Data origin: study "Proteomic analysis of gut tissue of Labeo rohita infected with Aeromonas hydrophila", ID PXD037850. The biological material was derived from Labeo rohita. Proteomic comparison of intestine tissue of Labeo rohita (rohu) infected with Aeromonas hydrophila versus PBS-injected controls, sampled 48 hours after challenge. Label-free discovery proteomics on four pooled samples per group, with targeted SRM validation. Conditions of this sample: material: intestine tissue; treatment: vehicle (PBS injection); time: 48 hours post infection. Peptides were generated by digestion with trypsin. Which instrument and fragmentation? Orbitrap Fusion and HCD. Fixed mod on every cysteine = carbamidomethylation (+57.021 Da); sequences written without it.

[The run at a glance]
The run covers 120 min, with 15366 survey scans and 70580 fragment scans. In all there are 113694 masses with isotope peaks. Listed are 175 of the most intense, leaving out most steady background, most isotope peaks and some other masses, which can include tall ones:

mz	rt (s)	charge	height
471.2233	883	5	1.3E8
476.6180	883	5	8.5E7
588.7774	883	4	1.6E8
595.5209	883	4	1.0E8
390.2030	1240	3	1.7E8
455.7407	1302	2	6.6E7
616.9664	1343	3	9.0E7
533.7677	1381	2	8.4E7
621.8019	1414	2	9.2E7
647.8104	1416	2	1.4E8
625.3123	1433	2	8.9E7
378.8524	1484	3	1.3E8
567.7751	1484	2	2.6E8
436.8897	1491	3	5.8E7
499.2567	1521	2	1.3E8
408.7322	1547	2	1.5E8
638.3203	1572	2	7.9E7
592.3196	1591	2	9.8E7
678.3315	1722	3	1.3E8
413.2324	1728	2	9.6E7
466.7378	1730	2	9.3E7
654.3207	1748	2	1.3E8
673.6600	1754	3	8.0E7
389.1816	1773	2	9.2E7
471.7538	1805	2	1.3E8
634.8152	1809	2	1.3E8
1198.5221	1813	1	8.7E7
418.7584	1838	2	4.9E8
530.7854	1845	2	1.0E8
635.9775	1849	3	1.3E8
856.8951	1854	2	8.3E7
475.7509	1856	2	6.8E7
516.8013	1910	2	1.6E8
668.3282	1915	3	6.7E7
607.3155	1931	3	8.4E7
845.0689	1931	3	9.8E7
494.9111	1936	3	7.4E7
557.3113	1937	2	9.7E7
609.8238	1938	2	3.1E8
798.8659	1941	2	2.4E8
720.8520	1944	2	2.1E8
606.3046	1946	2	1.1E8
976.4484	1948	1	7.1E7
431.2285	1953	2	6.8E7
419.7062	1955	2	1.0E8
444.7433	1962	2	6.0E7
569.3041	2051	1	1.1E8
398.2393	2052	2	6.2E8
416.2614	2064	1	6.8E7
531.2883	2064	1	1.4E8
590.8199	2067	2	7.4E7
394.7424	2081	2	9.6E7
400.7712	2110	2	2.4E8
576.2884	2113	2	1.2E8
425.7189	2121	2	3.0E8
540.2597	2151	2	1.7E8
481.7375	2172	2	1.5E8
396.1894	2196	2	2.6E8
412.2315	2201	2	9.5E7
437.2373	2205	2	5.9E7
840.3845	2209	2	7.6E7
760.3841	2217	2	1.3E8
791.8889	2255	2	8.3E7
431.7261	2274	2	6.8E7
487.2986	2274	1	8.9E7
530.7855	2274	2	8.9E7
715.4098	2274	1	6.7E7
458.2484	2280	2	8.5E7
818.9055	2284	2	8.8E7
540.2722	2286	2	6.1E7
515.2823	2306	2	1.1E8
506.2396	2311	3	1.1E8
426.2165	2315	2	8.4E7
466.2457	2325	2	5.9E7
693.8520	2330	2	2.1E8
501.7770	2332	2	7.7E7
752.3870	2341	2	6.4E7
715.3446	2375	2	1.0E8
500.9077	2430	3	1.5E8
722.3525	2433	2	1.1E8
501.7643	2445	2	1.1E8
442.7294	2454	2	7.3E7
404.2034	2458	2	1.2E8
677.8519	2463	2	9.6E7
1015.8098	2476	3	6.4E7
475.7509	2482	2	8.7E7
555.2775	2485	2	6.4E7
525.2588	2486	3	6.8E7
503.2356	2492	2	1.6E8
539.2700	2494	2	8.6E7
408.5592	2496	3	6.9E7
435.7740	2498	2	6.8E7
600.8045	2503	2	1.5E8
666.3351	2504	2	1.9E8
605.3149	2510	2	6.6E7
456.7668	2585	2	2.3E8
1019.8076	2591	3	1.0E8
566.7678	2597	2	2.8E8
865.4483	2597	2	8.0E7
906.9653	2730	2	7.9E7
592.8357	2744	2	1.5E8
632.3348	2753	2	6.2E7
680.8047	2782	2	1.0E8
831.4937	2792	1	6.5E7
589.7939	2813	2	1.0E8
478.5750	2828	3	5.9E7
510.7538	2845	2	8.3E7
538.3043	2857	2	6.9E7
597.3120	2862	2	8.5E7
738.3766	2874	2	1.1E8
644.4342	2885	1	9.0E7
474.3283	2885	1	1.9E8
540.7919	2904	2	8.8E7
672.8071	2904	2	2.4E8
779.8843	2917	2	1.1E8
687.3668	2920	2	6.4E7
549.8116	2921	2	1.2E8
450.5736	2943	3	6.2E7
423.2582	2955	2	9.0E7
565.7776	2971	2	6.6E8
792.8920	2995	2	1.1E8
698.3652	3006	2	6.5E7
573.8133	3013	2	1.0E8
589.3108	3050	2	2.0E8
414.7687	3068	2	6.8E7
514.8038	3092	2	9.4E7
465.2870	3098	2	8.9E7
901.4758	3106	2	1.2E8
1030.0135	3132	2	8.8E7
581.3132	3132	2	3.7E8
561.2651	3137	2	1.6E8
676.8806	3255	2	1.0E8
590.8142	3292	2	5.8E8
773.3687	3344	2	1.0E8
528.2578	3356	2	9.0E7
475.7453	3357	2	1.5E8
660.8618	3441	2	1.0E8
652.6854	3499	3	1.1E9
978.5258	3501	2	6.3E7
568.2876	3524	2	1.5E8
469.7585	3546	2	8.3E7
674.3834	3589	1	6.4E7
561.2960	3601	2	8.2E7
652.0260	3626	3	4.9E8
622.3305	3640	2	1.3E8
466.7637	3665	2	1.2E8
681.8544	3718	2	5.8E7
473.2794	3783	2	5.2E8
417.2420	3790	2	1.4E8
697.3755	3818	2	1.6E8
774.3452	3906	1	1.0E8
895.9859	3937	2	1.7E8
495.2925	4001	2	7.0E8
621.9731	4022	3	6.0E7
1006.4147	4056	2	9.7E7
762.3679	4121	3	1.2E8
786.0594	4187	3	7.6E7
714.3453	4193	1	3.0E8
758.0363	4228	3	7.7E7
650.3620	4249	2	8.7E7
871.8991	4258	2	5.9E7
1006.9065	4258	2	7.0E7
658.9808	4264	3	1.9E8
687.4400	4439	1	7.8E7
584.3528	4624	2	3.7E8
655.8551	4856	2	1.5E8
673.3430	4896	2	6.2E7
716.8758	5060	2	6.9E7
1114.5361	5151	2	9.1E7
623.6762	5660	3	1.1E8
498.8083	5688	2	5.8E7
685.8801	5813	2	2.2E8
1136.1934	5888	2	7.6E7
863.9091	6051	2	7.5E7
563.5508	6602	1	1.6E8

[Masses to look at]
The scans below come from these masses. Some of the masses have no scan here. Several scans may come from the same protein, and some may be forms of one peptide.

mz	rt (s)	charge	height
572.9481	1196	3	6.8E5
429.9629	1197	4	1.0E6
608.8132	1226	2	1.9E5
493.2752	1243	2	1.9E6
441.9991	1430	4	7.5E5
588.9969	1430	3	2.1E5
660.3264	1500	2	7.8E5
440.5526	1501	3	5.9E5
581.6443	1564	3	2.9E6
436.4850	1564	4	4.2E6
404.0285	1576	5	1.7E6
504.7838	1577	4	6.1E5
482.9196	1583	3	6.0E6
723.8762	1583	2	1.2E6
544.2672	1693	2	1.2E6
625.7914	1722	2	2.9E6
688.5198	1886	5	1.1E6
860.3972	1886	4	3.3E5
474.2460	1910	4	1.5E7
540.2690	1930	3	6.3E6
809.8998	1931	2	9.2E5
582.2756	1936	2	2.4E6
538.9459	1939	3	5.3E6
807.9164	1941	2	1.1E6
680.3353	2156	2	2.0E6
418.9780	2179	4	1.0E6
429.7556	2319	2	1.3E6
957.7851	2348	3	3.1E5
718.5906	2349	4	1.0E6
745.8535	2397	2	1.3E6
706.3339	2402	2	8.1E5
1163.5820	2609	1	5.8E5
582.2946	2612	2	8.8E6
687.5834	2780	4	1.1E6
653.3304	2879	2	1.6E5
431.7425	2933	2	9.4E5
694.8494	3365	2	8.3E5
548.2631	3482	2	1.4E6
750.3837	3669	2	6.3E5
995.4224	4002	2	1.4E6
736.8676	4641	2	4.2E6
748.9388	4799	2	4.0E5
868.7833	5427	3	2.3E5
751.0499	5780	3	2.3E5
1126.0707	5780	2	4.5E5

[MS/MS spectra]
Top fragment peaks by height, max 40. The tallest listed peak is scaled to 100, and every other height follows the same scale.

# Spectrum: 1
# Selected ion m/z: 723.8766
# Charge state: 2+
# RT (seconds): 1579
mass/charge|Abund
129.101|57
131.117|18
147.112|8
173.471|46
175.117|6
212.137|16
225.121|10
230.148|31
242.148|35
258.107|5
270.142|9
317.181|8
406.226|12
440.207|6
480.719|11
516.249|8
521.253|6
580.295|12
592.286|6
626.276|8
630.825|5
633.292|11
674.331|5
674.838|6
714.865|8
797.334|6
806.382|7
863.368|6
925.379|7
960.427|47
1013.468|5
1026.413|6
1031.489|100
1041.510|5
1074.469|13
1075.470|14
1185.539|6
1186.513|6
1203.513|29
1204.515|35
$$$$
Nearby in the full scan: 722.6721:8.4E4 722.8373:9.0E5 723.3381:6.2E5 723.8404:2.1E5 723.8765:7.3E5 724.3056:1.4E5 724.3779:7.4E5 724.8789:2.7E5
Candidate peptides:
1) VSTKPQDVADSTAK: 0.99
Source protein: Troponin cardiac muscle isoforms-like protein (ROHU_001063, A0A498P2N6)
Assignments: y10 = 1031.49, y1-18 = 129.10, y11^2 = 580.30, y4 = 406.23, b3-18 = 270.14, y1 = 147.11, int. STK = 317.18, y10^2 = 516.25, prec-18^2 = 714.87, int. PQDVAD = 626.28, y8 = 806.38, y13^2 13C = 674.84, y6 = 592.29, int. PQDV = 440.21, y5 = 521.25, y13^2 = 674.33, y12^2 = 630.83, b10 = 1041.51

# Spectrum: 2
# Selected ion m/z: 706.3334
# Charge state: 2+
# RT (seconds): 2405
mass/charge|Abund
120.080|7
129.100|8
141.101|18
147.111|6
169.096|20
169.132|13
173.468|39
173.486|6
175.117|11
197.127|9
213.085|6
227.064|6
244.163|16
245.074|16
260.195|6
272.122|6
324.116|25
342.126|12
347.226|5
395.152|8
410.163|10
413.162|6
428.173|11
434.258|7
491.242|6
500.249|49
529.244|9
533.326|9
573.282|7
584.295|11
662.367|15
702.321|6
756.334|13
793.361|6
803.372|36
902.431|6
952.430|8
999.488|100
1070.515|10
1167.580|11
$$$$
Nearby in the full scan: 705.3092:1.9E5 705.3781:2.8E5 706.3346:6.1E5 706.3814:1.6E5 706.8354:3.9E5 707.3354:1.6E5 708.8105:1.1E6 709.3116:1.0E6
Candidate peptides:
1) EDPAPVTEAEEPK: 0.99
Source protein: Troponin cardiac muscle isoforms-like protein (ROHU_001063, A0A498P2N6)
Assignments: y9 = 999.49, y9^2 = 500.25, y7 = 803.37, b3-18 = 324.12, int. PA = 169.10, int. PA-28 = 141.10, b2 = 245.07, y2 = 244.16, int. PV-28 = 169.13, b3 = 342.13, y11^2 = 584.30, y11 = 1167.58, y10 = 1070.52, int. PV = 197.13, y1-18 = 129.10, b4-18 = 395.15, y5 = 573.28, y8 = 902.43, y1 = 147.11, int. DP = 213.09, y6 = 702.32, b2-18 = 227.06, b4 = 413.16, y9-18^2 = 491.24

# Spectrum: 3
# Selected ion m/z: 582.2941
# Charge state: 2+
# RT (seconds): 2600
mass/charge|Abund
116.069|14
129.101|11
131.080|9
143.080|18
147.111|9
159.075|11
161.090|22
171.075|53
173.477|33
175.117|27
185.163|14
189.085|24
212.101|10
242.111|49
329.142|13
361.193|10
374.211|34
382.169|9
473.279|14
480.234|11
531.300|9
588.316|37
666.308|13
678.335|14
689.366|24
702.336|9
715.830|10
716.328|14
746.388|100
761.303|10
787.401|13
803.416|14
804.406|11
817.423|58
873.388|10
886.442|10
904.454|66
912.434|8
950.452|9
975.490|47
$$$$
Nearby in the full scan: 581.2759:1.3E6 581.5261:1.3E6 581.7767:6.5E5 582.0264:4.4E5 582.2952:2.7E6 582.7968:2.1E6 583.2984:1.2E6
Candidate peptides:
1) STASAGTGGIWR: 0.99
Source protein: Protein transport protein Sec61 subunit beta (H4Q32_017551, A0ABQ8LX39)
Assignments: y7 = 746.39, y9 = 904.45, y8 = 817.42, b2-18 = 171.08, b3-18 = 242.11, y10 = 975.49, y5 = 588.32, y1 = 175.12, y6 = 689.37, b2 = 189.09, a2 = 161.09, b4-18 = 329.14, int. AS = 159.08, y9-18 = 886.44, y2 = 361.19, int. AS-28 = 131.08, y4 = 531.30

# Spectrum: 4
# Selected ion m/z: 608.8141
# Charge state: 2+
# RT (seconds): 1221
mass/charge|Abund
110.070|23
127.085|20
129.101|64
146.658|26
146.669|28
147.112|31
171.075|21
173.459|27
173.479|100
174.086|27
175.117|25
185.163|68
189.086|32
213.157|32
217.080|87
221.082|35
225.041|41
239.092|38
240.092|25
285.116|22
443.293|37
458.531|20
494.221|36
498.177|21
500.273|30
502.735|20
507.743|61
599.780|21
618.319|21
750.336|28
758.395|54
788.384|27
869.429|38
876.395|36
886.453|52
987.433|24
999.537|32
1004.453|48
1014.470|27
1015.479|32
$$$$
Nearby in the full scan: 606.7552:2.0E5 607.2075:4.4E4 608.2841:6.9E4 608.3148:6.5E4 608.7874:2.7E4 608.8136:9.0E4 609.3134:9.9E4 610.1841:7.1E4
Candidate peptides:
1) SEIQDEAPAKK with an M+1 precursor: 0.99
Source protein: Troponin cardiac muscle isoforms-like protein (ROHU_001063, A0A498P2N6)
Assignments: b2 = 217.08, y1-18 = 129.10, y7 = 758.40, y8 = 886.45, y8-17 = 869.43, y4 = 443.29, a2 = 189.09, y9 = 999.54, y1 = 147.11, y9^2 = 500.27

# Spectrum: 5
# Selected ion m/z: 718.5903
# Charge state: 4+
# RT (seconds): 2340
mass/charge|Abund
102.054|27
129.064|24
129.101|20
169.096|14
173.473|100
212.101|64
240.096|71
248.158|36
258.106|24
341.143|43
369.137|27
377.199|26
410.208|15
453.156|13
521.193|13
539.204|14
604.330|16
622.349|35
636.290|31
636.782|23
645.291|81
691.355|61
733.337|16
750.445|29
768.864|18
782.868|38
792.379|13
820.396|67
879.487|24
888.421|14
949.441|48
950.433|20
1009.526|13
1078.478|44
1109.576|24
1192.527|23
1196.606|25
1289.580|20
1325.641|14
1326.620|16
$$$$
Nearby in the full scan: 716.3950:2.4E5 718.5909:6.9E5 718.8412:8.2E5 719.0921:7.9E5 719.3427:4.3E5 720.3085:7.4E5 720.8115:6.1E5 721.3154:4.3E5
Candidate peptides:
1) EQESTEEKPKEPAVPNEEESNIETK: 0.90
Source protein: Troponin cardiac muscle isoforms-like protein (ROHU_001063, A0A498P2N6)
Assignments: y11^2 = 645.29, b2-18 = 240.10, y7 = 820.40, int. PN = 212.10, y6 = 691.36, y8 = 949.44, y9 = 1078.48, int. PNE = 341.14, b14-18^2 = 782.87, y2 = 248.16, int. PKEPAV = 622.35, y11-18^2 = 636.29, b3-18 = 369.14, a1 = 102.05, y3 = 377.20, b2 = 258.11, y10 = 1192.53, y11-17^2 = 636.78, y11 = 1289.58, y1-18 = 129.10, y5 = 604.33, b13-18^2 = 733.34, int. PA = 169.10, b16-18^2 = 888.42

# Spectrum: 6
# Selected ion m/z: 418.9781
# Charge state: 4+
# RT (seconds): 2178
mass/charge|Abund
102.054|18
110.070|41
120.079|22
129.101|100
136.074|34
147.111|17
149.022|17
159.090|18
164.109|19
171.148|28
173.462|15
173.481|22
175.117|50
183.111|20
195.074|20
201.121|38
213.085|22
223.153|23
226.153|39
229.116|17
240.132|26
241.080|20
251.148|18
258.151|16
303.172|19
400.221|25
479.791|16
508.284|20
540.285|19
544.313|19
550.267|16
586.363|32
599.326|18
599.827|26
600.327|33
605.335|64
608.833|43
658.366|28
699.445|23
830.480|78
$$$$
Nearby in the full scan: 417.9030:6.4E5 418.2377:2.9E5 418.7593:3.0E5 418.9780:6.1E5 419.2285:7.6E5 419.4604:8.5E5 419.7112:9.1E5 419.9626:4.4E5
Candidate peptides:
1) EEVVEEKPKPSFVR: 0.99
Source protein: Troponin cardiac muscle isoforms-like protein (ROHU_001063, A0A498P2N6)
Assignments: y7 = 830.48, y5 = 605.34, y1 = 175.12, y10^2 = 608.83, int. KP = 226.15, int. EV-28 = 201.12, y10-18^2 13C = 600.33, y11^2 = 658.37, y10-18^2 = 599.83, immonium F = 120.08, y4 = 508.28, b2-18 = 241.08, y9^2 = 544.31, y5^2 = 303.17, a1 = 102.05, int. EV = 229.12, y8^2 = 479.79

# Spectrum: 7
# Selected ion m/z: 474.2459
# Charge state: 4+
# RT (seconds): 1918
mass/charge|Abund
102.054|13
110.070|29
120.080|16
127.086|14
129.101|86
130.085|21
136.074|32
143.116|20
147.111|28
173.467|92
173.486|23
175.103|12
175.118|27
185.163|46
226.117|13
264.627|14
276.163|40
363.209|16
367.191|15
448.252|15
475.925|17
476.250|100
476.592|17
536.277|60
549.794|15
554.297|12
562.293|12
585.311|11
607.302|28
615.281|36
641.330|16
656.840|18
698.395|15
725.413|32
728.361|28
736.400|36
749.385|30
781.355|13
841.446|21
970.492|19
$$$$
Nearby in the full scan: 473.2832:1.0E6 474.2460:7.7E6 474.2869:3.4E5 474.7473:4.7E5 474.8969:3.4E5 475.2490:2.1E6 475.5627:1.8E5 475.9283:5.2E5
Candidate peptides: unknown

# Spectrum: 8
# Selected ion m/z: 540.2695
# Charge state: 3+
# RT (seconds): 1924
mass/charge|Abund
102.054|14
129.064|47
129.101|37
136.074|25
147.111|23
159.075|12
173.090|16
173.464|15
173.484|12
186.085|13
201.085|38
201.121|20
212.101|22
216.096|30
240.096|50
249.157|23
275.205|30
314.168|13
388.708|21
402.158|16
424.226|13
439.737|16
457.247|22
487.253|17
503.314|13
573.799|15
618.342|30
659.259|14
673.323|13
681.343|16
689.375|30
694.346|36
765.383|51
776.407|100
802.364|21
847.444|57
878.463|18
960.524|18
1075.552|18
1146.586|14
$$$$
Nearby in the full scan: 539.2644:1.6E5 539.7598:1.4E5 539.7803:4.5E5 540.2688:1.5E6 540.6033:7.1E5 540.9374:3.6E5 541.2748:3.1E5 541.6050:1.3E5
Candidate peptides:
1) EQTNADLASADVEKK: 0.99
Source protein: Troponin cardiac muscle isoforms-like protein (ROHU_001063, A0A498P2N6)
Assignments: y7 = 776.41, y8 = 847.44, b2-18 = 240.10, y1-18 = 129.10, int. TN = 216.10, y2 = 275.21, y6 = 689.38, y5 = 618.34, y1 = 147.11, y7^2 = 388.71, y10 = 1075.55, y9 = 960.52, int. TNAD = 402.16, y13^2 = 681.34, y11^2 = 573.80, b6 = 659.26, y11 = 1146.59, a1 = 102.05, y4 = 503.31, int. NA = 186.09, y8^2 = 424.23, int. AS = 159.08
Likely co-fragmented peptide: AEIAFEDRK, charge 2, m/z 539.78; its peaks: b2 = 201.09, b3 = 314.17, y5 = 694.35, y6 = 765.38, y7 = 878.46

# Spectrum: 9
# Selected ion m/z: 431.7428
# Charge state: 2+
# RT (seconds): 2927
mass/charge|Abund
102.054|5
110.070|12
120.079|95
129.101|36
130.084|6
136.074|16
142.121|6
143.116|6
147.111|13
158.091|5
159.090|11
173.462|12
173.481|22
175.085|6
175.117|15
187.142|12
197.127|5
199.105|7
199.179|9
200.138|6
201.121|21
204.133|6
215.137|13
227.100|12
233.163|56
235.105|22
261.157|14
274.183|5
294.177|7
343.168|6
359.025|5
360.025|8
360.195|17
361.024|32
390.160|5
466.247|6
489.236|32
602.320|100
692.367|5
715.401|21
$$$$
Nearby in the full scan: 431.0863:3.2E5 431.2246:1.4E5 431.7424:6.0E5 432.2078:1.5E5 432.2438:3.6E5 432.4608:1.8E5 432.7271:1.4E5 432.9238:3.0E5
Candidate peptides:
1) FLLEQGR: 0.90
Source protein: Fructose-1,6-bisphosphatase 1 (ROHU_004154, A0A498NQC6)
Assignments: y5 = 602.32, immonium F = 120.08, a2 = 233.16, y4 = 489.24, y6 = 715.40, y3 = 360.20, y1 = 175.12, b2 = 261.16, y3-17 = 343.17, immonium E = 102.05, y1-17 = 158.09

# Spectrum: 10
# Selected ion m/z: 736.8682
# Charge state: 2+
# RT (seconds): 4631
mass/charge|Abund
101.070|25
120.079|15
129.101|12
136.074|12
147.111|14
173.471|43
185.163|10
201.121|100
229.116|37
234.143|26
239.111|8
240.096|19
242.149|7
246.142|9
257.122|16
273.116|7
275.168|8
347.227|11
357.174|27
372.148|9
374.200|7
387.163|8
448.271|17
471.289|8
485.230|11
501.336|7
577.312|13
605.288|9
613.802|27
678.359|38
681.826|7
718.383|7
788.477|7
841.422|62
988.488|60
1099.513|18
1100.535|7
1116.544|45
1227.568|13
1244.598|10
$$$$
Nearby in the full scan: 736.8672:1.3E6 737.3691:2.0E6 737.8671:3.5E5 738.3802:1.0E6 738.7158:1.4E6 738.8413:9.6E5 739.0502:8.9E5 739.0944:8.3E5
Candidate peptides:
1) DLQQFYTETLSK: 0.99
Source protein: Tetraspanin (H4Q32_021903, A0ABQ8MRV4)
Assignments: a2 = 201.12, y7 = 841.42, y8 = 988.49, y9 = 1116.54, y6 = 678.36, b2 = 229.12, b3 = 357.17, y10-18^2 = 613.80, y2 = 234.14, immonium Q = 101.07, y9-17 = 1099.51, y4 = 448.27, int. QQ = 257.12, immonium F = 120.08, y1 = 147.11, y10-17 = 1227.57, y5 = 577.31, immonium Y = 136.07, y1-18 = 129.10, y3 = 347.23, b4 = 485.23, y10 = 1244.60, int. LQ = 242.15

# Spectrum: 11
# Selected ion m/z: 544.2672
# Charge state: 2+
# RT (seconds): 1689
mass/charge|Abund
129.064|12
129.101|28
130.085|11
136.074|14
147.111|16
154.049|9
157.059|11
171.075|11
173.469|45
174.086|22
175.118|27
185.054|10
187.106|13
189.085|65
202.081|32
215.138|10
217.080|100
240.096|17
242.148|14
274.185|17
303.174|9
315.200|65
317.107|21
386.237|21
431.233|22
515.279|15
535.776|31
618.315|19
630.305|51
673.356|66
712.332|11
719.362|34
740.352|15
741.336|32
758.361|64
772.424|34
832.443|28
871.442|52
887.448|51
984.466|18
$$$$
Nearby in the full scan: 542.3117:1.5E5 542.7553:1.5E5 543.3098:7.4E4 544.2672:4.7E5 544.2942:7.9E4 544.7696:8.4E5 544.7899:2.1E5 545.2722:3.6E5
Candidate peptides:
1) SEIQDEAPAK: 0.99
Source protein: Troponin cardiac muscle isoforms-like protein (ROHU_001063, A0A498P2N6)
Assignments: b2 = 217.08, a2 = 189.09, y3 = 315.20, y7 = 758.36, y8 = 871.44, y6 = 630.31, y7-17 = 741.34, y1-18 = 129.10, y4 = 386.24, y1 = 147.11, y5 = 515.28, y7-18 = 740.35, int. IQ = 242.15, y1-17 = 130.09
Likely co-fragmented peptide: NSDVELQQR, charge 2, m/z 544.77; its peaks: y1 = 175.12, b2 = 202.08, y2 = 303.17, b3 = 317.11, y3 = 431.23, y5 = 673.36, y6 = 772.42, y7 = 887.45

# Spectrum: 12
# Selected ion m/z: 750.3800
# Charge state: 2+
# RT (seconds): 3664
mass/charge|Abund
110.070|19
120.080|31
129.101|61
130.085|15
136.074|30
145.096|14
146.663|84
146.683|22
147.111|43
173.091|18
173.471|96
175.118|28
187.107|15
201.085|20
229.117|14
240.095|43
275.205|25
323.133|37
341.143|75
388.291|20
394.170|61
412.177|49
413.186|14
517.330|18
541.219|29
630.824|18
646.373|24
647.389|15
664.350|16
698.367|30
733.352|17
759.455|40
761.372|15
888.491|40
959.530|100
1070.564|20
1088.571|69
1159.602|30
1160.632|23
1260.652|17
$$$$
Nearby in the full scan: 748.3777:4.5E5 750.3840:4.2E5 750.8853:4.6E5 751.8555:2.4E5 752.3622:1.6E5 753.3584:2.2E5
Candidate peptides:
1) (pyro)-QQTAEAELEELKK: 0.99
Source protein: Troponin cardiac muscle isoforms-like protein (ROHU_001063, A0A498P2N6)
Assignments: y8 = 959.53, b3 = 341.14, y9 = 1088.57, y1-18 = 129.10, b4-18 = 394.17, b4 = 412.18, y1 = 147.11, b2 = 240.10, y7 = 888.49, y6 = 759.46, b3-18 = 323.13, y10 = 1159.60, b5 = 541.22, y2 = 275.21, y5 = 646.37, y9-18 = 1070.56, y3 = 388.29, int. AE = 201.09, y4 = 517.33, y11^2 = 630.82, int. TA = 173.09, y11 = 1260.65, y1-17 = 130.09, int. TA-28 = 145.10

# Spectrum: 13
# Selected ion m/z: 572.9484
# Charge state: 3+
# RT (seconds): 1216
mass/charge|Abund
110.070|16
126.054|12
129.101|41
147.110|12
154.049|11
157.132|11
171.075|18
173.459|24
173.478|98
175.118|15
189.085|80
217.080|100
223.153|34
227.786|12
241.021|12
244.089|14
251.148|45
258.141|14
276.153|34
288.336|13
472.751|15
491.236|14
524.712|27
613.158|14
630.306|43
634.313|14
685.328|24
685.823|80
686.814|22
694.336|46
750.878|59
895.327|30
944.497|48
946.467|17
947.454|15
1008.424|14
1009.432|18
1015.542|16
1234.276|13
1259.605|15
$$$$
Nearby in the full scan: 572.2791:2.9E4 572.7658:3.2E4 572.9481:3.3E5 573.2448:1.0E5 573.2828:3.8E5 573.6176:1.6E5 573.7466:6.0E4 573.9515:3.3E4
Compared with scan 11, this peptide measures about 629.30 Da heavier. Recurring here: that scan's b2 and y1. Shifted by that mass: that scan's y3 to 944.50 (y8 here), y4 to 1015.54 (y9 here), y6 to 1259.61 (y11 here).
Candidate peptides:
1) SEIQDEAPAKKEDEK: 0.99
Source protein: Troponin cardiac muscle isoforms-like protein (ROHU_001063, A0A498P2N6)
Assignments: b2 = 217.08, y12-17^2 = 685.82, a2 = 189.09, y13^2 = 750.88, y8 = 944.50, y12^2 = 694.34, y11^2 = 630.31, y1-18 = 129.10, y2 = 276.15, y12-18^2 = 685.33, y9 = 1015.54, y11 = 1259.61, y8^2 = 472.75, int. QD = 244.09, y2-18 = 258.14, y1 = 147.11

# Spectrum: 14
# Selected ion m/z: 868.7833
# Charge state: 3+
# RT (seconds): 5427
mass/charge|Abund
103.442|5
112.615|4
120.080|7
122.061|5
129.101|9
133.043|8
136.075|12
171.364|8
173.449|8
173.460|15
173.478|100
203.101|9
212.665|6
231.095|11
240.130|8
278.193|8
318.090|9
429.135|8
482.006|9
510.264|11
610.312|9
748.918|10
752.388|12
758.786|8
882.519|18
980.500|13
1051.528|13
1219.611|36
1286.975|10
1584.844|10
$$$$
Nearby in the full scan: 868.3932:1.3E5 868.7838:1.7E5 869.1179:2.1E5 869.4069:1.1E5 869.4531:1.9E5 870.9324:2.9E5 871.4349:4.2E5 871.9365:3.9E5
Candidate peptides:
1) KEGLEILVTQNCPAAIDEIFTSR: 0.90
Source protein: Tetraspanin (H4Q32_021903, A0ABQ8MRV4)
Assignments: y11 = 1219.61, b8 = 882.52, y9 = 1051.53, y8 = 980.50, y6 = 752.39, y4 = 510.26, y11^2 = 610.31, b2-18 = 240.13, immonium C(cam) = 133.04, immonium F = 120.08

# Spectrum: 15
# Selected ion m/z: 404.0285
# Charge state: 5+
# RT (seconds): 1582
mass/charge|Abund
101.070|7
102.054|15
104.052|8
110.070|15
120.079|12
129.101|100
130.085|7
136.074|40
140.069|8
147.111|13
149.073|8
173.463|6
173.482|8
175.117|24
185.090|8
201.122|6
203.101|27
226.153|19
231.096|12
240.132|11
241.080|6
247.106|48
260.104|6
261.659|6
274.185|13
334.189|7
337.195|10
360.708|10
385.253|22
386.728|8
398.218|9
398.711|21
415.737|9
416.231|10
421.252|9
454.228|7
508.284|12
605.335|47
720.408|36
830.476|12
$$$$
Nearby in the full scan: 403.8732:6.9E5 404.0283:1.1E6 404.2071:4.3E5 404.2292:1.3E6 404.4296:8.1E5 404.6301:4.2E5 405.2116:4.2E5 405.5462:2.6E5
Relative to scan 6, this peptide measures about 343.22 Da heavier. Shared peaks include that scan's y1, y4, y5 and y7.
Candidate peptides:
1) SKKEEVVEEKPKPSFVR: 0.90
Source protein: Troponin cardiac muscle isoforms-like protein (ROHU_001063, A0A498P2N6)
Assignments: y5 = 605.34, y1 = 175.12, immonium E = 102.05, y2 = 274.19, immonium F = 120.08, y4 = 508.28, y7 = 830.48, y3 = 421.25

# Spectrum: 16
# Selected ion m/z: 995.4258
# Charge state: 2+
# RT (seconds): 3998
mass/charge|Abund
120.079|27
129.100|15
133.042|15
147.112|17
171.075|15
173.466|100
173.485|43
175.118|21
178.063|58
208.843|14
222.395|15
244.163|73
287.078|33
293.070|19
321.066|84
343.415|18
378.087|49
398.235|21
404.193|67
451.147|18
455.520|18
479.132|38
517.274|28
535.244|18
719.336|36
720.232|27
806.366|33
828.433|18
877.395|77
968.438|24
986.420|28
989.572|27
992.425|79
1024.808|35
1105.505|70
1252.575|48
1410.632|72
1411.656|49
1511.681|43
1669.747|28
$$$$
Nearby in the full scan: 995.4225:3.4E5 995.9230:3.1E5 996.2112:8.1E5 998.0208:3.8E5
Candidate peptides:
1) CCGTTGTFLDASSDICPK: 0.99
Source protein: Tetraspanin (H4Q32_021903, A0ABQ8MRV4)
Assignments: b2 = 321.07, y9 = 992.43, y8 = 877.40, y2 = 244.16, y13 = 1410.63, y10 = 1105.51, y3 = 404.19, b3 = 378.09, y11 = 1252.58, y14 = 1511.68, b4 = 479.13, y6 = 719.34, y7 = 806.37, y4 = 517.27, y16 = 1669.75, prec-18^2 = 986.42, immonium F = 120.08, b7-18 = 720.23, a2 = 293.07, y1 = 147.11, y1-18 = 129.10, a1 = 133.04

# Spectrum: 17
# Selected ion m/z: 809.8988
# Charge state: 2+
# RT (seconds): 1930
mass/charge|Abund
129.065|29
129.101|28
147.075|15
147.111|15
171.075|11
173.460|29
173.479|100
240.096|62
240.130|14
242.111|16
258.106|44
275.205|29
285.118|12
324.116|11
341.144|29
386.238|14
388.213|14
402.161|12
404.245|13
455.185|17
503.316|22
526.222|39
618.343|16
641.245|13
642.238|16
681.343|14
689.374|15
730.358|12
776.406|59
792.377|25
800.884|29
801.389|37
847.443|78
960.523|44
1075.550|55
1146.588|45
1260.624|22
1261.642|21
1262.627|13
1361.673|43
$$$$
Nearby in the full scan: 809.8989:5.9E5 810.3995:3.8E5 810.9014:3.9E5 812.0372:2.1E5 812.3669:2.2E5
Same neutral mass as scan 8, in a different charge state and at about the same time. Recurring here: scan 8's y5, y6, y7, y8, y9, y10, y11 and y13^2.
Candidate peptides:
1) EQTNADLASADVEKK: 0.99
Source protein: Troponin cardiac muscle isoforms-like protein (ROHU_001063, A0A498P2N6)
Assignments: y8 = 847.44, b2-18 = 240.10, y7 = 776.41, y10 = 1075.55, y11 = 1146.59, b2 = 258.11, y9 = 960.52, y13 = 1361.67, b5-18 = 526.22, prec-18^2 13C = 801.39, prec-18^2 = 800.88, b3-18 = 341.14, y2 = 275.21, y1-18 = 129.10, y12 = 1260.62, y4 = 503.32, b4-18 = 455.19, y5 = 618.34, y6 = 689.37, y1 = 147.11, y3-18 = 386.24, y13^2 = 681.34, b6-18 = 641.25, y3 = 404.25

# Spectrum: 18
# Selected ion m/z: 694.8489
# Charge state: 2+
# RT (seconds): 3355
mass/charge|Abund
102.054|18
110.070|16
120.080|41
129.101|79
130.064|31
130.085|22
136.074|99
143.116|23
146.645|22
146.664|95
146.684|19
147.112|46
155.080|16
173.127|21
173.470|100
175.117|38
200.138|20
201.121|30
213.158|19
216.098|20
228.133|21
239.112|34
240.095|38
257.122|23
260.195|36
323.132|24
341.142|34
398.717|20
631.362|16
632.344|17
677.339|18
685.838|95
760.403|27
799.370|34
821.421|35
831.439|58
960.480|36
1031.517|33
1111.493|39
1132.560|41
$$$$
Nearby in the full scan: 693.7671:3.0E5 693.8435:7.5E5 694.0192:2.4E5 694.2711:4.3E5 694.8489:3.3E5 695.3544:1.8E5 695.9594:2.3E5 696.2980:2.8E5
Candidate peptides:
1) QQTAEAELEELK: 0.99
Source protein: Troponin cardiac muscle isoforms-like protein (ROHU_001063, A0A498P2N6)
Assignments: prec-18^2 = 685.84, y1-18 = 129.10, y7 = 831.44, y1 = 147.11, y10 = 1132.56, b2-17 = 240.10, y8 = 960.48, y2 = 260.20, b3-17 = 341.14, b2-18 = 239.11, y9 = 1031.52, y6 = 760.40, b2 = 257.12, y1-17 = 130.09, immonium E = 102.05, y5 = 631.36

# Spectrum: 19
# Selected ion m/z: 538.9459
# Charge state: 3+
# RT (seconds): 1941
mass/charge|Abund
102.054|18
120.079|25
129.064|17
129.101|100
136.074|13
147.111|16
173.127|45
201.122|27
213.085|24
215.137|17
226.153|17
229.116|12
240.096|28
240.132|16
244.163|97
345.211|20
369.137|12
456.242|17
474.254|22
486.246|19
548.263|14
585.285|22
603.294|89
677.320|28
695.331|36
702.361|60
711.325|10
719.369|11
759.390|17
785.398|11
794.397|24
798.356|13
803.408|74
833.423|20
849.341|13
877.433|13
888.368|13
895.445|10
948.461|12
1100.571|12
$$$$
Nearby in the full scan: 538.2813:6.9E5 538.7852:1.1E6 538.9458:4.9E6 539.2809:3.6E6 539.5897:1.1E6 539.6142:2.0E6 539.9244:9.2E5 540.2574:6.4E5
Candidate peptides:
1) EQEKPTVTVEETPK: 0.99
Source protein: Troponin cardiac muscle isoforms-like protein (ROHU_001063, A0A498P2N6)
Assignments: y1-18 = 129.10, y2 = 244.16, y5 = 603.29, y7 = 803.41, y6 = 702.36, int. TV-28 = 173.13, b6-18 = 695.33, b2-18 = 240.10, b12-18^2 = 677.32, int. TV = 201.12, b7-18 = 794.40, y4 = 474.25, y5-18 = 585.29, y3 = 345.21, a1 = 102.05, y4-18 = 456.24, y2-18 = 226.15, y1 = 147.11, b3-18 = 369.14, y10 = 1100.57, y4-17^2 = 229.12, y7-18 = 785.40, b8-18 = 895.45

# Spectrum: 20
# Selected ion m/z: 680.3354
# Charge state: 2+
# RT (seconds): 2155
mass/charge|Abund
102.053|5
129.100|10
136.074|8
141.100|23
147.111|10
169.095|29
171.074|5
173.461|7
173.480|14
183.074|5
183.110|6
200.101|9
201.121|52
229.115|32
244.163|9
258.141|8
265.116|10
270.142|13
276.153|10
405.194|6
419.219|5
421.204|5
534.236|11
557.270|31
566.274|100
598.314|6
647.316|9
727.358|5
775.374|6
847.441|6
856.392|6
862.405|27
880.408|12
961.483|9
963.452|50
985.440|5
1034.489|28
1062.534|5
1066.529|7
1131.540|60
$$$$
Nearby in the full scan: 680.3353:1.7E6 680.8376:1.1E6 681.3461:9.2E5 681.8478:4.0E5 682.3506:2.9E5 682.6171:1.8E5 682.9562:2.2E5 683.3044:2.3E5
Candidate peptides:
1) VEPATSQIEEEK: 0.99
Source protein: Troponin cardiac muscle isoforms-like protein (ROHU_001063, A0A498P2N6)
Assignments: y10^2 = 566.27, y10 = 1131.54, a2 = 201.12, y8 = 963.45, b2 = 229.12, y10-18^2 = 557.27, int. PA = 169.10, y9 = 1034.49, y7 = 862.41, int. PA-28 = 141.10, int. PAT = 270.14, y4 = 534.24, y2 = 276.15, y1 = 147.11, y1-18 = 129.10, y5 = 647.32, y2-18 = 258.14, int. PATSQI = 598.31, y6 = 775.37, y3 = 405.19, immonium E = 102.05

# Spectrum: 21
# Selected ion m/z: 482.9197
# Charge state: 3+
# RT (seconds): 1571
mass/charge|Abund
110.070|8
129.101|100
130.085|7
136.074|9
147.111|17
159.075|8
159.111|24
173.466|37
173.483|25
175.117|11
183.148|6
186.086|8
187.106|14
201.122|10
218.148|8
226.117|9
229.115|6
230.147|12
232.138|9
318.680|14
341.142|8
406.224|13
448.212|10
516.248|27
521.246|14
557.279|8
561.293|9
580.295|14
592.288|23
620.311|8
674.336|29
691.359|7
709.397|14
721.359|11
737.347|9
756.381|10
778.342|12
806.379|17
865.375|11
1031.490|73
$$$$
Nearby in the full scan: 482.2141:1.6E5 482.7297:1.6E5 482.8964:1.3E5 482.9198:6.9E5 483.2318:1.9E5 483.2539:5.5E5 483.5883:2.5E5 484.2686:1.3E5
The same neutral mass as scan 1, at another charge and at about the same time. The peaks in common include scan 1's y4, y5, y6, y8, y10, y10^2, y11^2 and y13^2.
Candidate peptides:
1) VSTKPQDVADSTAK: 0.99
Source protein: Troponin cardiac muscle isoforms-like protein (ROHU_001063, A0A498P2N6)
Assignments: y1-18 = 129.10, y10 = 1031.49, y13^2 = 674.34, y10^2 = 516.25, a2 = 159.11, y6 = 592.29, y1 = 147.11, y8 = 806.38, b2 = 187.11, y11^2 = 580.30, y5 = 521.25, y4 = 406.22, int. TK = 230.15, b7 = 756.38, y2-17 = 201.12, int. PQ = 226.12, y2 = 218.15, int. PQD = 341.14, y1-17 = 130.09, y7 = 691.36

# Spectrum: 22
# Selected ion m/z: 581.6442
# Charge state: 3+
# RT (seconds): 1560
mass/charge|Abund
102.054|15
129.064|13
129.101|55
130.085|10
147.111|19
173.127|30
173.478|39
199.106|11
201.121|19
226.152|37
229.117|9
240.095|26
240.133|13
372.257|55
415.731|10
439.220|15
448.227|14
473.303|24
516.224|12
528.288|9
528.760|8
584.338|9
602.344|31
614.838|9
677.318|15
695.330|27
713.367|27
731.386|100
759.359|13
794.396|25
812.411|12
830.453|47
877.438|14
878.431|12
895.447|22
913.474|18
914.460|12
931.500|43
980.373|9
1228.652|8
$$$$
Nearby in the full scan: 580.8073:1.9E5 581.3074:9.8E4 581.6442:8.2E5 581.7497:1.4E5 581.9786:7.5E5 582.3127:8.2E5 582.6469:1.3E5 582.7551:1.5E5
Compared with scan 19, this peptide measures about 128.09 Da heavier. The peaks in common include scan 19's y1. Moved by the same mass: scan 19's y2 to 372.26 (y3 here), y3 to 473.30 (y4 here), y4 to 602.34 (y5 here), y5 to 731.39 (y6 here), y6 to 830.45 (y7 here).
Candidate peptides:
1) EQEKPTVTVEETPKK: 0.99
Source protein: Troponin cardiac muscle isoforms-like protein (ROHU_001063, A0A498P2N6)
Assignments: y6 = 731.39, y1-18 = 129.10, y3 = 372.26, y7 = 830.45, y8 = 931.50, int. KP = 226.15, y5 = 602.34, int. TV-28 = 173.13, b6-18 = 695.33, b2-18 = 240.10, b7-18 = 794.40, y4 = 473.30, b8-18 = 895.45, int. TV = 201.12, y1 = 147.11, b12-18^2 = 677.32, a1 = 102.05, b8-18^2 = 448.23, b7 = 812.41, int. PT = 199.11, y1-17 = 130.09, y7^2 = 415.73, y11^2 = 614.84, int. VE = 229.12, y5-18 = 584.34

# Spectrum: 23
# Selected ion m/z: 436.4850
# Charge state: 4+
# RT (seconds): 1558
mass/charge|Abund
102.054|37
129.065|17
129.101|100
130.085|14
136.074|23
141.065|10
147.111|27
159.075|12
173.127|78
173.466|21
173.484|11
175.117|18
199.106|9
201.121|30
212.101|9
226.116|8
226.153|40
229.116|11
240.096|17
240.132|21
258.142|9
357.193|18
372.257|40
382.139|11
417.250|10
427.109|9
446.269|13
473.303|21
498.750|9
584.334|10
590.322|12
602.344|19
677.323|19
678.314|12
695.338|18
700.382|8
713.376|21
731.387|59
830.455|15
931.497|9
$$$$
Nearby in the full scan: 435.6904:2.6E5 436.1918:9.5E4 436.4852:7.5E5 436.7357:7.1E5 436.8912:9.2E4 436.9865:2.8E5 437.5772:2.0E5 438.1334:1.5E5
Same neutral mass as scan 22, in a different charge state and at about the same time. Shared peaks include that scan's y1, y3, y4, y5, y6, y7 and y8.
Candidate peptides:
1) EQEKPTVTVEETPKK: 0.99
Source protein: Troponin cardiac muscle isoforms-like protein (ROHU_001063, A0A498P2N6)
Assignments: y1-18 = 129.10, int. TV-28 = 173.13, y6 = 731.39, y3 = 372.26, int. KP = 226.15, a1 = 102.05, int. TV = 201.12, y1 = 147.11, int. EK-18 = 240.13, y4 = 473.30, y6-18 = 713.38, b12-18^2 = 677.32, y5 = 602.34, y6-18^2 = 357.19, b2-18 = 240.10, y7 = 830.46, y1-17 = 130.09, int. VE = 229.12, y5-18 = 584.33, int. PT = 199.11, y8 = 931.50, int. EK = 258.14

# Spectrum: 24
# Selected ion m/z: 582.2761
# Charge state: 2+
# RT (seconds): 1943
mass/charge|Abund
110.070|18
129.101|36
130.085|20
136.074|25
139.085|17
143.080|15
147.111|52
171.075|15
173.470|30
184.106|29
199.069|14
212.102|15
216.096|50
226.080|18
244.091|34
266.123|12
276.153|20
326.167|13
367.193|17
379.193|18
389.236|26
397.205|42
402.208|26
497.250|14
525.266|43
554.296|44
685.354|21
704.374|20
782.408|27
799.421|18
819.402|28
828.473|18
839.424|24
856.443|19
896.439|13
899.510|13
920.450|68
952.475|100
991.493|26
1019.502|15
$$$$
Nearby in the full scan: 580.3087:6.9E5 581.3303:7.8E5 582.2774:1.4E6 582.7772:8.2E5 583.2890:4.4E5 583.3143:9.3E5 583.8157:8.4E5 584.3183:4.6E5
Candidate peptides:
1) NETDSEVLEK: 0.99
Source protein: Troponin cardiac muscle isoforms-like protein (ROHU_001063, A0A498P2N6)
Assignments: y8 = 920.45, y1 = 147.11, a2 = 216.10, y1-18 = 129.10, b2 = 244.09, y7 = 819.40, y3 = 389.24, y6 = 704.37, y1-17 = 130.09, y2 = 276.15, b2-18 = 226.08

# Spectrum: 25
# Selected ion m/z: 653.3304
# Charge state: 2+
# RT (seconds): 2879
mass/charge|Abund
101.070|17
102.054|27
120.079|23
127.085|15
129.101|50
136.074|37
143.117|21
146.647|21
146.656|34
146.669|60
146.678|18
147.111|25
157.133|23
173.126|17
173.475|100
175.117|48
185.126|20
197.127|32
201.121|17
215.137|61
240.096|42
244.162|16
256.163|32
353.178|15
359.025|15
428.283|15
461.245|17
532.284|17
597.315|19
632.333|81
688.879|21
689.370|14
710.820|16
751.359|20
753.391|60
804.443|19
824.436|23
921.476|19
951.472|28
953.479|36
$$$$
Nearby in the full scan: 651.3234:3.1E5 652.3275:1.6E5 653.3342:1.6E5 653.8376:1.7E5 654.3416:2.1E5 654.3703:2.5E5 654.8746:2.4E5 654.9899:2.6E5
Candidate peptides: no reliable match

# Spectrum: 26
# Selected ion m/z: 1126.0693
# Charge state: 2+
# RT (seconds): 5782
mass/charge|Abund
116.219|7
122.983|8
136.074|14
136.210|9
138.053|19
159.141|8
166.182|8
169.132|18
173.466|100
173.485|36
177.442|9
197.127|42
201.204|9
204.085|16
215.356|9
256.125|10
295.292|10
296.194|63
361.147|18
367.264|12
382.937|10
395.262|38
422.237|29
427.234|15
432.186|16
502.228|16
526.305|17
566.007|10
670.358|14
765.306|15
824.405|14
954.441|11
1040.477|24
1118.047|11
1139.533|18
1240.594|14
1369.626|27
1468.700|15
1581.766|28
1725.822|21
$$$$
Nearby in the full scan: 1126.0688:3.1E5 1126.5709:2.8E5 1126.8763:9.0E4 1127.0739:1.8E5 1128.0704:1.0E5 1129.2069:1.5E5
Candidate peptides:
1) VPVVMGSPDDVQEYISIFQK: 0.90
Source protein: Fructose-1,6-bisphosphatase 1 (ROHU_004154, A0A498NQC6)
Assignments: b3 = 296.19, b2 = 197.13, b4 = 395.26, y3 = 422.24, y13 = 1581.77, y15 = 1725.82, a2 = 169.13, b5 = 526.31, int. PVVM = 427.23, immonium Y = 136.07, b7 = 670.36

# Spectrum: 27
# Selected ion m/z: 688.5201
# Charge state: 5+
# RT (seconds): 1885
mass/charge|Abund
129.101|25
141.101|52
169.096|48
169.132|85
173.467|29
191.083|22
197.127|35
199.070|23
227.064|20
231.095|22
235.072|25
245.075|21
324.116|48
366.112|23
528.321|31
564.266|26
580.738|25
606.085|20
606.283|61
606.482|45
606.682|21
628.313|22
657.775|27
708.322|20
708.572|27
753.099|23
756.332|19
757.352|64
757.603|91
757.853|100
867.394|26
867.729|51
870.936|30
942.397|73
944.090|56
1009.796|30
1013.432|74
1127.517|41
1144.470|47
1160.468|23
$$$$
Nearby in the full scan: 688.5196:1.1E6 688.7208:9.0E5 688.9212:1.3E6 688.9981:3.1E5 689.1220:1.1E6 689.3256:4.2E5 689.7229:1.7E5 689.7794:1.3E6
Candidate peptides:
1) EDPAPVTEAEEPKESSEKDDKPEEEDKPQR: 0.60
Source protein: Troponin cardiac muscle isoforms-like protein (ROHU_001063, A0A498P2N6), if the peptide is right
Assignments: y24^3 = 944.09, y22^3 13C = 867.73, b3-18 = 324.12, y9 = 1127.52, y4 = 528.32, y22^3 = 867.39, y9^2 = 564.27, y10^2 = 628.31, b2 = 245.08, b2-18 = 227.06

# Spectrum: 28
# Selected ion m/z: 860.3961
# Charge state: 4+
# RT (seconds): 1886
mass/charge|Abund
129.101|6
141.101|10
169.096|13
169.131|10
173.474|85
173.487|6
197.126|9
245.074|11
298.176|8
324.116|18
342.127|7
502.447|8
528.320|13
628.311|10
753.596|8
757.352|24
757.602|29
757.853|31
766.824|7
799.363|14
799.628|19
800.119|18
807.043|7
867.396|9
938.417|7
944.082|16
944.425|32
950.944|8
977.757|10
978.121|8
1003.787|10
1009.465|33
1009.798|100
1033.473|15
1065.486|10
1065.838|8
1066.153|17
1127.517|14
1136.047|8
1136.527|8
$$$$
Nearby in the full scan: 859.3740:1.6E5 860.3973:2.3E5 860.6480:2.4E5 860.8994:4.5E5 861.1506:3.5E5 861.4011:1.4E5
Candidate peptides:
1) EDPAPVTEAEEPKESSEKDDKPEEEDKPQR: 0.90
Source protein: Troponin cardiac muscle isoforms-like protein (ROHU_001063, A0A498P2N6)
Assignments: y26^3 13C = 1009.80, y26^3 = 1009.47, b3-18 = 324.12, y24^3 = 944.08, y9 = 1127.52, y4 = 528.32, b2 = 245.07, y28^3 = 1065.49, y10^2 = 628.31, y22^3 = 867.40, b3 = 342.13

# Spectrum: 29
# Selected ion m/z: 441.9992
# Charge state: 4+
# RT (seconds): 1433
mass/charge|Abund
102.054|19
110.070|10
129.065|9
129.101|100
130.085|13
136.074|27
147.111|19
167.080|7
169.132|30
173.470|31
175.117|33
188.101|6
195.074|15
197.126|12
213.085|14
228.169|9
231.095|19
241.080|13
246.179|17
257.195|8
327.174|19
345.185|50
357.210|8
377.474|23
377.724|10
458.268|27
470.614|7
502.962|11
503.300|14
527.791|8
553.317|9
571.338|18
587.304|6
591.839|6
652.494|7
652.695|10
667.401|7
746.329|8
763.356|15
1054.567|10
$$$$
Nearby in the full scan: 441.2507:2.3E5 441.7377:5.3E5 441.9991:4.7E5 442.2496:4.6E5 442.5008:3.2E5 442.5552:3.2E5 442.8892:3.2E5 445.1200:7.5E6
Candidate peptides:
1) EEPVKKPEEKPVEVK: 0.99
Source protein: Troponin cardiac muscle isoforms-like protein (ROHU_001063, A0A498P2N6)
Assignments: y1-18 = 129.10, y13^4 = 377.47, a2 = 231.10, y1 = 147.11, a1 = 102.05, y5 = 571.34, y2 = 246.18, y13^3 13C = 503.30, b2-18 = 241.08, y1-17 = 130.09, y13^3 = 502.96, y9 = 1054.57, y13^4 13C = 377.72, y2-18 = 228.17, y9^2 = 527.79, y3-18 = 357.21, y12^3 = 470.61, y10^2 = 591.84

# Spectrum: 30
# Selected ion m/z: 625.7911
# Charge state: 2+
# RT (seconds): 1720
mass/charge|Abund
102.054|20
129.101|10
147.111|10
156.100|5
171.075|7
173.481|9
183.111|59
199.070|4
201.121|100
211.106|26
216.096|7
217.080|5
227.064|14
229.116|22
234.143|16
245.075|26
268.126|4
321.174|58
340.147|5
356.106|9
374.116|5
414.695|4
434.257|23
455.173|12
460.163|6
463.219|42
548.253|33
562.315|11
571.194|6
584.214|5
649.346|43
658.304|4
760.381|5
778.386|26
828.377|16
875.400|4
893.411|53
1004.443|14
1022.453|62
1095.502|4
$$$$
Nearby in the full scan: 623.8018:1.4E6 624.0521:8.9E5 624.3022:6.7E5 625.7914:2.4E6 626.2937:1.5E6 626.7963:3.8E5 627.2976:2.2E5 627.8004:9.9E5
Candidate peptides:
1) EVEDESQISSK: 0.99
Source protein: Troponin cardiac muscle isoforms-like protein (ROHU_001063, A0A498P2N6)
Assignments: a2 = 201.12, y9 = 1022.45, y3 = 321.17, y8 = 893.41, y6 = 649.35, b2-18 = 211.11, y7 = 778.39, int. ED = 245.08, y4 = 434.26, b2 = 229.12, a1 = 102.05, y2 = 234.14, y9-18 = 1004.44, int. ED-18 = 227.06, b4-18 = 455.17, y5 = 562.32, y1-18 = 129.10, y1 = 147.11, int. EDE-18 = 356.11, int. SQ = 216.10, int. DESQ = 460.16, b3-18 = 340.15, y7-18 = 760.38, int. EDE = 374.12, b5-18 = 584.21, int. ES = 217.08, int. ES-18 = 199.07, y8-18 = 875.40

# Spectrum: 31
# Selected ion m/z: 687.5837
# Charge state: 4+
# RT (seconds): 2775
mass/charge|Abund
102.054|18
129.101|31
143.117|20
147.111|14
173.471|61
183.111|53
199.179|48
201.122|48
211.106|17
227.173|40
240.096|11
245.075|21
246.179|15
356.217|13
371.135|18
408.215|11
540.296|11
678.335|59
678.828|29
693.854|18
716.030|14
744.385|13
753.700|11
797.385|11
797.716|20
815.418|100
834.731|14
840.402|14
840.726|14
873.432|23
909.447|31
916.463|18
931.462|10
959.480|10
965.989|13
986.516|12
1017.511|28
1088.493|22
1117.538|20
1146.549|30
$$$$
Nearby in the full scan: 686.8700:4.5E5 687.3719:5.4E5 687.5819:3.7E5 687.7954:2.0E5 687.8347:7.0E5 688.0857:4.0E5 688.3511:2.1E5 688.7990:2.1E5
Candidate peptides:
1) EVEDESQISSKEPTKEDQIEAEVK: 0.90
Source protein: Troponin cardiac muscle isoforms-like protein (ROHU_001063, A0A498P2N6)
Assignments: a2 = 201.12, y1-18 = 129.10, y16^2 = 909.45, y23^3 = 873.43, y21^3 13C = 797.72, y12^2 = 693.85, a1 = 102.05, b2-18 = 211.11, y2 = 246.18, y22^3 = 840.40, y1 = 147.11, b22^3 = 834.73, y19^3 = 716.03, y17^2 = 965.99, y21^3 = 797.39, y8 = 931.46
Likely co-fragmented peptide: LLETTPGSGQELK, charge 2, m/z 686.87; its peaks: b2 = 227.17, b3 = 356.22, y8 = 815.42, y9 = 916.46, y10 = 1017.51, y11 = 1146.55

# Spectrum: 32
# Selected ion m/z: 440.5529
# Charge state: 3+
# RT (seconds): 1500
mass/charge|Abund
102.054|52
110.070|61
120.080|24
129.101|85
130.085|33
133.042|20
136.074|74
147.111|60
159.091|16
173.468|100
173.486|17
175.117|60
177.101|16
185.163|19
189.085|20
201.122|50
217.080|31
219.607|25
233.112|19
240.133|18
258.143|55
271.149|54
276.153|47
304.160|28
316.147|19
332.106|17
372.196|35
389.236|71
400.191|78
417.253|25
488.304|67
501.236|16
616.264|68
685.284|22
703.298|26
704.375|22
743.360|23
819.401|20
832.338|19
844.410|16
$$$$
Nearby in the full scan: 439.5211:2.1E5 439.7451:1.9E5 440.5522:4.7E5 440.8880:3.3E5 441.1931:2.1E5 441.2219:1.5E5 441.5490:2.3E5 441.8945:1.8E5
Against scan 24, the neutral mass is about 156.10 Da heavier. The peaks in common include scan 24's y1, y2, y3, y6 and y7. Moved by the same mass: that scan's b2 to 400.19 (b3 here).
Candidate peptides:
1) RNETDSEVLEK: 0.99
Source protein: Troponin cardiac muscle isoforms-like protein (ROHU_001063, A0A498P2N6)
Assignments: y1-18 = 129.10, b3 = 400.19, y3 = 389.24, b5 = 616.26, y4 = 488.30, y1 = 147.11, y2-18 = 258.14, b2 = 271.15, immonium E = 102.05, y2 = 276.15, a3 = 372.20, y1-17 = 130.09, int. TD = 217.08, b6 = 703.30, b6-18 = 685.28, y6 = 704.38, y7 = 819.40, int. TD-28 = 189.09, b7 = 832.34, int. SEV = 316.15, int. DSE = 332.11, b4 = 501.24

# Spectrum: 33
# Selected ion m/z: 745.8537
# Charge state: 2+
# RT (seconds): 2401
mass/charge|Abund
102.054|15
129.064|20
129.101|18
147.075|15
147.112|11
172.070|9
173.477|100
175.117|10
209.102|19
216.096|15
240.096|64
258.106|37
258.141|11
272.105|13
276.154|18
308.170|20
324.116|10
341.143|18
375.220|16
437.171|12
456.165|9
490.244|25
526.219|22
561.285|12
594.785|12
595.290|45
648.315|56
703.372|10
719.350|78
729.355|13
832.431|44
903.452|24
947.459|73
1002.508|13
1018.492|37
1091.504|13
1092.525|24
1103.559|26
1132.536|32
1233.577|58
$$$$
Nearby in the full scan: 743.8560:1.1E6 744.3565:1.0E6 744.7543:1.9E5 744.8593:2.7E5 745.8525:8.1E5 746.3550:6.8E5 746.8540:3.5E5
Compared with scan 17, this peptide measures about 128.09 Da lighter. The peaks in common include that scan's b2 and y1. Moved by the same mass: scan 17's y3 to 276.15 (y2 here), y4 to 375.22 (y3 here), y5 to 490.24 (y4 here), y6 to 561.29 (y5 here), y7 to 648.32 (y6 here).
Candidate peptides:
1) EQTNADLASADVEK: 0.99
Source protein: Troponin cardiac muscle isoforms-like protein (ROHU_001063, A0A498P2N6)
Assignments: y7 = 719.35, y9 = 947.46, b2-18 = 240.10, y12 = 1233.58, y6 = 648.32, y8 = 832.43, b2 = 258.11, y10 = 1018.49, y11 = 1132.54, y4 = 490.24, b5-18 = 526.22, b3-18 = 341.14, y1-18 = 129.10, y2 = 276.15, y3 = 375.22, int. TN = 216.10, a1 = 102.05, y5 = 561.29, y2-18 = 258.14, y1 = 147.11, b4-17 = 456.17

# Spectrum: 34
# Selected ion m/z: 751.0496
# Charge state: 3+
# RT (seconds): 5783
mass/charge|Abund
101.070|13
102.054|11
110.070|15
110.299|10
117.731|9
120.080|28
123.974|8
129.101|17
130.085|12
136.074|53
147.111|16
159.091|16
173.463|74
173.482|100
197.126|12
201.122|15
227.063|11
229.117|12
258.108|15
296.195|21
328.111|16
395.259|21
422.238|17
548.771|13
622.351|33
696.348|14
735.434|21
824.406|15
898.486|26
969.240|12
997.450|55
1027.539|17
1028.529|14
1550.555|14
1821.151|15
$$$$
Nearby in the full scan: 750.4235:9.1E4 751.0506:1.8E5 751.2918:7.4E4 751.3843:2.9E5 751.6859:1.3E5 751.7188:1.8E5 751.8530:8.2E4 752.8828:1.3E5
Same neutral mass as scan 26, at another charge and at about the same time. Shared peaks include that scan's b2, b3, b4 and y3.
Candidate peptides:
1) VPVVMGSPDDVQEYISIFQK: 0.99
Source protein: Fructose-1,6-bisphosphatase 1 (ROHU_004154, A0A498NQC6)
Assignments: b10 = 997.45, immonium Y = 136.07, y5 = 622.35, immonium F = 120.08, y7 = 898.49, b3 = 296.20, b4 = 395.26, y6 = 735.43, y1-18 = 129.10, y3 = 422.24, y8 = 1027.54, int. PDD = 328.11, y1 = 147.11, int. IS = 201.12, int. QE = 258.11, immonium Q = 101.07, y1-17 = 130.09, b2 = 197.13, immonium E = 102.05

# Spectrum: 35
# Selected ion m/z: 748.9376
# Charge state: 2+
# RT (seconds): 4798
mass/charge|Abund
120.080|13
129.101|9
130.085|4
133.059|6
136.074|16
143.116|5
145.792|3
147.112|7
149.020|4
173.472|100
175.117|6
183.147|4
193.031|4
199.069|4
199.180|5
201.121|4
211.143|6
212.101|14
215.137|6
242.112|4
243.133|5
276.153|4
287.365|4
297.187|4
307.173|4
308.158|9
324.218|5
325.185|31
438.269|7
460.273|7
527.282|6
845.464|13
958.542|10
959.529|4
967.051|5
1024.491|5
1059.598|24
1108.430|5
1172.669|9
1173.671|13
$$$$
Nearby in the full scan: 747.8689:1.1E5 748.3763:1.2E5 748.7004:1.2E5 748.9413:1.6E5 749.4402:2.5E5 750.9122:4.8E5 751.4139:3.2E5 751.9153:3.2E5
Candidate peptides:
1) NPLLTLSAVQLAEK: 0.99
Source protein: Fatty-acid amide hydrolase 2-B (H4Q32_001724, A0ABQ8MIT5)
Assignments: b3 = 325.19, y10 = 1059.60, b2 = 212.10, y8 = 845.46, y11 13C = 1173.67, y9 = 958.54, y11 = 1172.67, b3-17 = 308.16, y1-18 = 129.10, y1 = 147.11, y4 = 460.27, b4 = 438.27, b3-18 = 307.17, y2 = 276.15, a3 = 297.19, y1-17 = 130.09

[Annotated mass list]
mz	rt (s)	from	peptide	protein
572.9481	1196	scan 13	SEIQDEAPAKKEDEK	Troponin cardiac muscle isoforms-like protein (A0A498P2N6)
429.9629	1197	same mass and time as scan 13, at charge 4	SEIQDEAPAKKEDEK	Troponin cardiac muscle isoforms-like protein (A0A498P2N6)
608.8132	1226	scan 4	SEIQDEAPAKK with an M+1 precursor	Troponin cardiac muscle isoforms-like protein (A0A498P2N6)
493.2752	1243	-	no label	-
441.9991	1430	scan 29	EEPVKKPEEKPVEVK	Troponin cardiac muscle isoforms-like protein (A0A498P2N6)
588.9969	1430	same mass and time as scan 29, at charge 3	EEPVKKPEEKPVEVK	Troponin cardiac muscle isoforms-like protein (A0A498P2N6)
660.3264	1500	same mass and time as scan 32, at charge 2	RNETDSEVLEK	Troponin cardiac muscle isoforms-like protein (A0A498P2N6)
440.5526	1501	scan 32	RNETDSEVLEK	Troponin cardiac muscle isoforms-like protein (A0A498P2N6)
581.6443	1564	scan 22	EQEKPTVTVEETPKK	Troponin cardiac muscle isoforms-like protein (A0A498P2N6)
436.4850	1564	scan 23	EQEKPTVTVEETPKK	Troponin cardiac muscle isoforms-like protein (A0A498P2N6)
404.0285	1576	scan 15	SKKEEVVEEKPKPSFVR	Troponin cardiac muscle isoforms-like protein (A0A498P2N6)
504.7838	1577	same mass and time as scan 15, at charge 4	SKKEEVVEEKPKPSFVR	Troponin cardiac muscle isoforms-like protein (A0A498P2N6)
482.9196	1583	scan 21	VSTKPQDVADSTAK	Troponin cardiac muscle isoforms-like protein (A0A498P2N6)
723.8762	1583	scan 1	VSTKPQDVADSTAK	Troponin cardiac muscle isoforms-like protein (A0A498P2N6)
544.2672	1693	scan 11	SEIQDEAPAK	Troponin cardiac muscle isoforms-like protein (A0A498P2N6)
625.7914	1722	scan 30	EVEDESQISSK	Troponin cardiac muscle isoforms-like protein (A0A498P2N6)
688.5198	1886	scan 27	EDPAPVTEAEEPKESSEKDDKPEEEDKPQR (uncertain)	Troponin cardiac muscle isoforms-like protein (A0A498P2N6), if the peptide is right
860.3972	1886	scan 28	EDPAPVTEAEEPKESSEKDDKPEEEDKPQR	Troponin cardiac muscle isoforms-like protein (A0A498P2N6)
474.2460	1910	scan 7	no label	-
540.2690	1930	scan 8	EQTNADLASADVEKK	Troponin cardiac muscle isoforms-like protein (A0A498P2N6)
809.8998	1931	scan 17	EQTNADLASADVEKK	Troponin cardiac muscle isoforms-like protein (A0A498P2N6)
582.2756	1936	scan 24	NETDSEVLEK	Troponin cardiac muscle isoforms-like protein (A0A498P2N6)
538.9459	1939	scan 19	EQEKPTVTVEETPK	Troponin cardiac muscle isoforms-like protein (A0A498P2N6)
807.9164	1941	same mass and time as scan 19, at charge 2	EQEKPTVTVEETPK	Troponin cardiac muscle isoforms-like protein (A0A498P2N6)
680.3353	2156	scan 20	VEPATSQIEEEK	Troponin cardiac muscle isoforms-like protein (A0A498P2N6)
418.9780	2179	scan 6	EEVVEEKPKPSFVR	Troponin cardiac muscle isoforms-like protein (A0A498P2N6)
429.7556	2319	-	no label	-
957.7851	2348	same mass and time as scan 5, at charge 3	EQESTEEKPKEPAVPNEEESNIETK	Troponin cardiac muscle isoforms-like protein (A0A498P2N6)
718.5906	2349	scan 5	EQESTEEKPKEPAVPNEEESNIETK	Troponin cardiac muscle isoforms-like protein (A0A498P2N6)
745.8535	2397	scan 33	EQTNADLASADVEK	Troponin cardiac muscle isoforms-like protein (A0A498P2N6)
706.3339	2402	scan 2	EDPAPVTEAEEPK	Troponin cardiac muscle isoforms-like protein (A0A498P2N6)
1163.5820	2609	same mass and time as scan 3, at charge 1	STASAGTGGIWR	Protein transport protein Sec61 subunit beta (A0ABQ8LX39)
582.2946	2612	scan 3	STASAGTGGIWR	Protein transport protein Sec61 subunit beta (A0ABQ8LX39)
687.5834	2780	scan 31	EVEDESQISSKEPTKEDQIEAEVK	Troponin cardiac muscle isoforms-like protein (A0A498P2N6)
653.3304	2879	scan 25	no label	-
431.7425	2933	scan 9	FLLEQGR	Fructose-1,6-bisphosphatase 1 (A0A498NQC6)
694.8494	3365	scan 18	QQTAEAELEELK	Troponin cardiac muscle isoforms-like protein (A0A498P2N6)
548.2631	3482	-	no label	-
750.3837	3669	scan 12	(pyro)-QQTAEAELEELKK	Troponin cardiac muscle isoforms-like protein (A0A498P2N6)
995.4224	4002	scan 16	CCGTTGTFLDASSDICPK	Tetraspanin (A0ABQ8MRV4)
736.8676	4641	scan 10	DLQQFYTETLSK	Tetraspanin (A0ABQ8MRV4)
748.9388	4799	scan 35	NPLLTLSAVQLAEK	Fatty-acid amide hydrolase 2-B (A0ABQ8MIT5)
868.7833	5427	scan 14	KEGLEILVTQNCPAAIDEIFTSR	Tetraspanin (A0ABQ8MRV4)
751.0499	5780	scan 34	VPVVMGSPDDVQEYISIFQK	Fructose-1,6-bisphosphatase 1 (A0A498NQC6)
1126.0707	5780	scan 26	VPVVMGSPDDVQEYISIFQK	Fructose-1,6-bisphosphatase 1 (A0A498NQC6)

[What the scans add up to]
- Scans 1, 2, 4, 5, 6, 8, 11, 12, 13, 15, 17, 18, 19, 20, 21, 22, 23, 24, 28, 29, 30, 31, 32 and 33: 21 peptides of Troponin cardiac muscle isoforms-like protein (ROHU_001063, A0A498P2N6). These scans cover residues 44-73, 78-153, 158-187, 191-205, 275-291, 296-309, 380-390 and 395-407 of its 709 residues. Scan 27 may belong here too.
- Scans 9, 26 and 34: 2 peptides of Fructose-1,6-bisphosphatase 1 (ROHU_004154, A0A498NQC6). These scans cover residues 17-23 and 315-334 of its 337 residues.
- Scans 10, 14 and 16: 3 peptides of Tetraspanin (H4Q32_021903, A0ABQ8MRV4). These scans cover residues 109-120 and 142-182 of its 219 residues.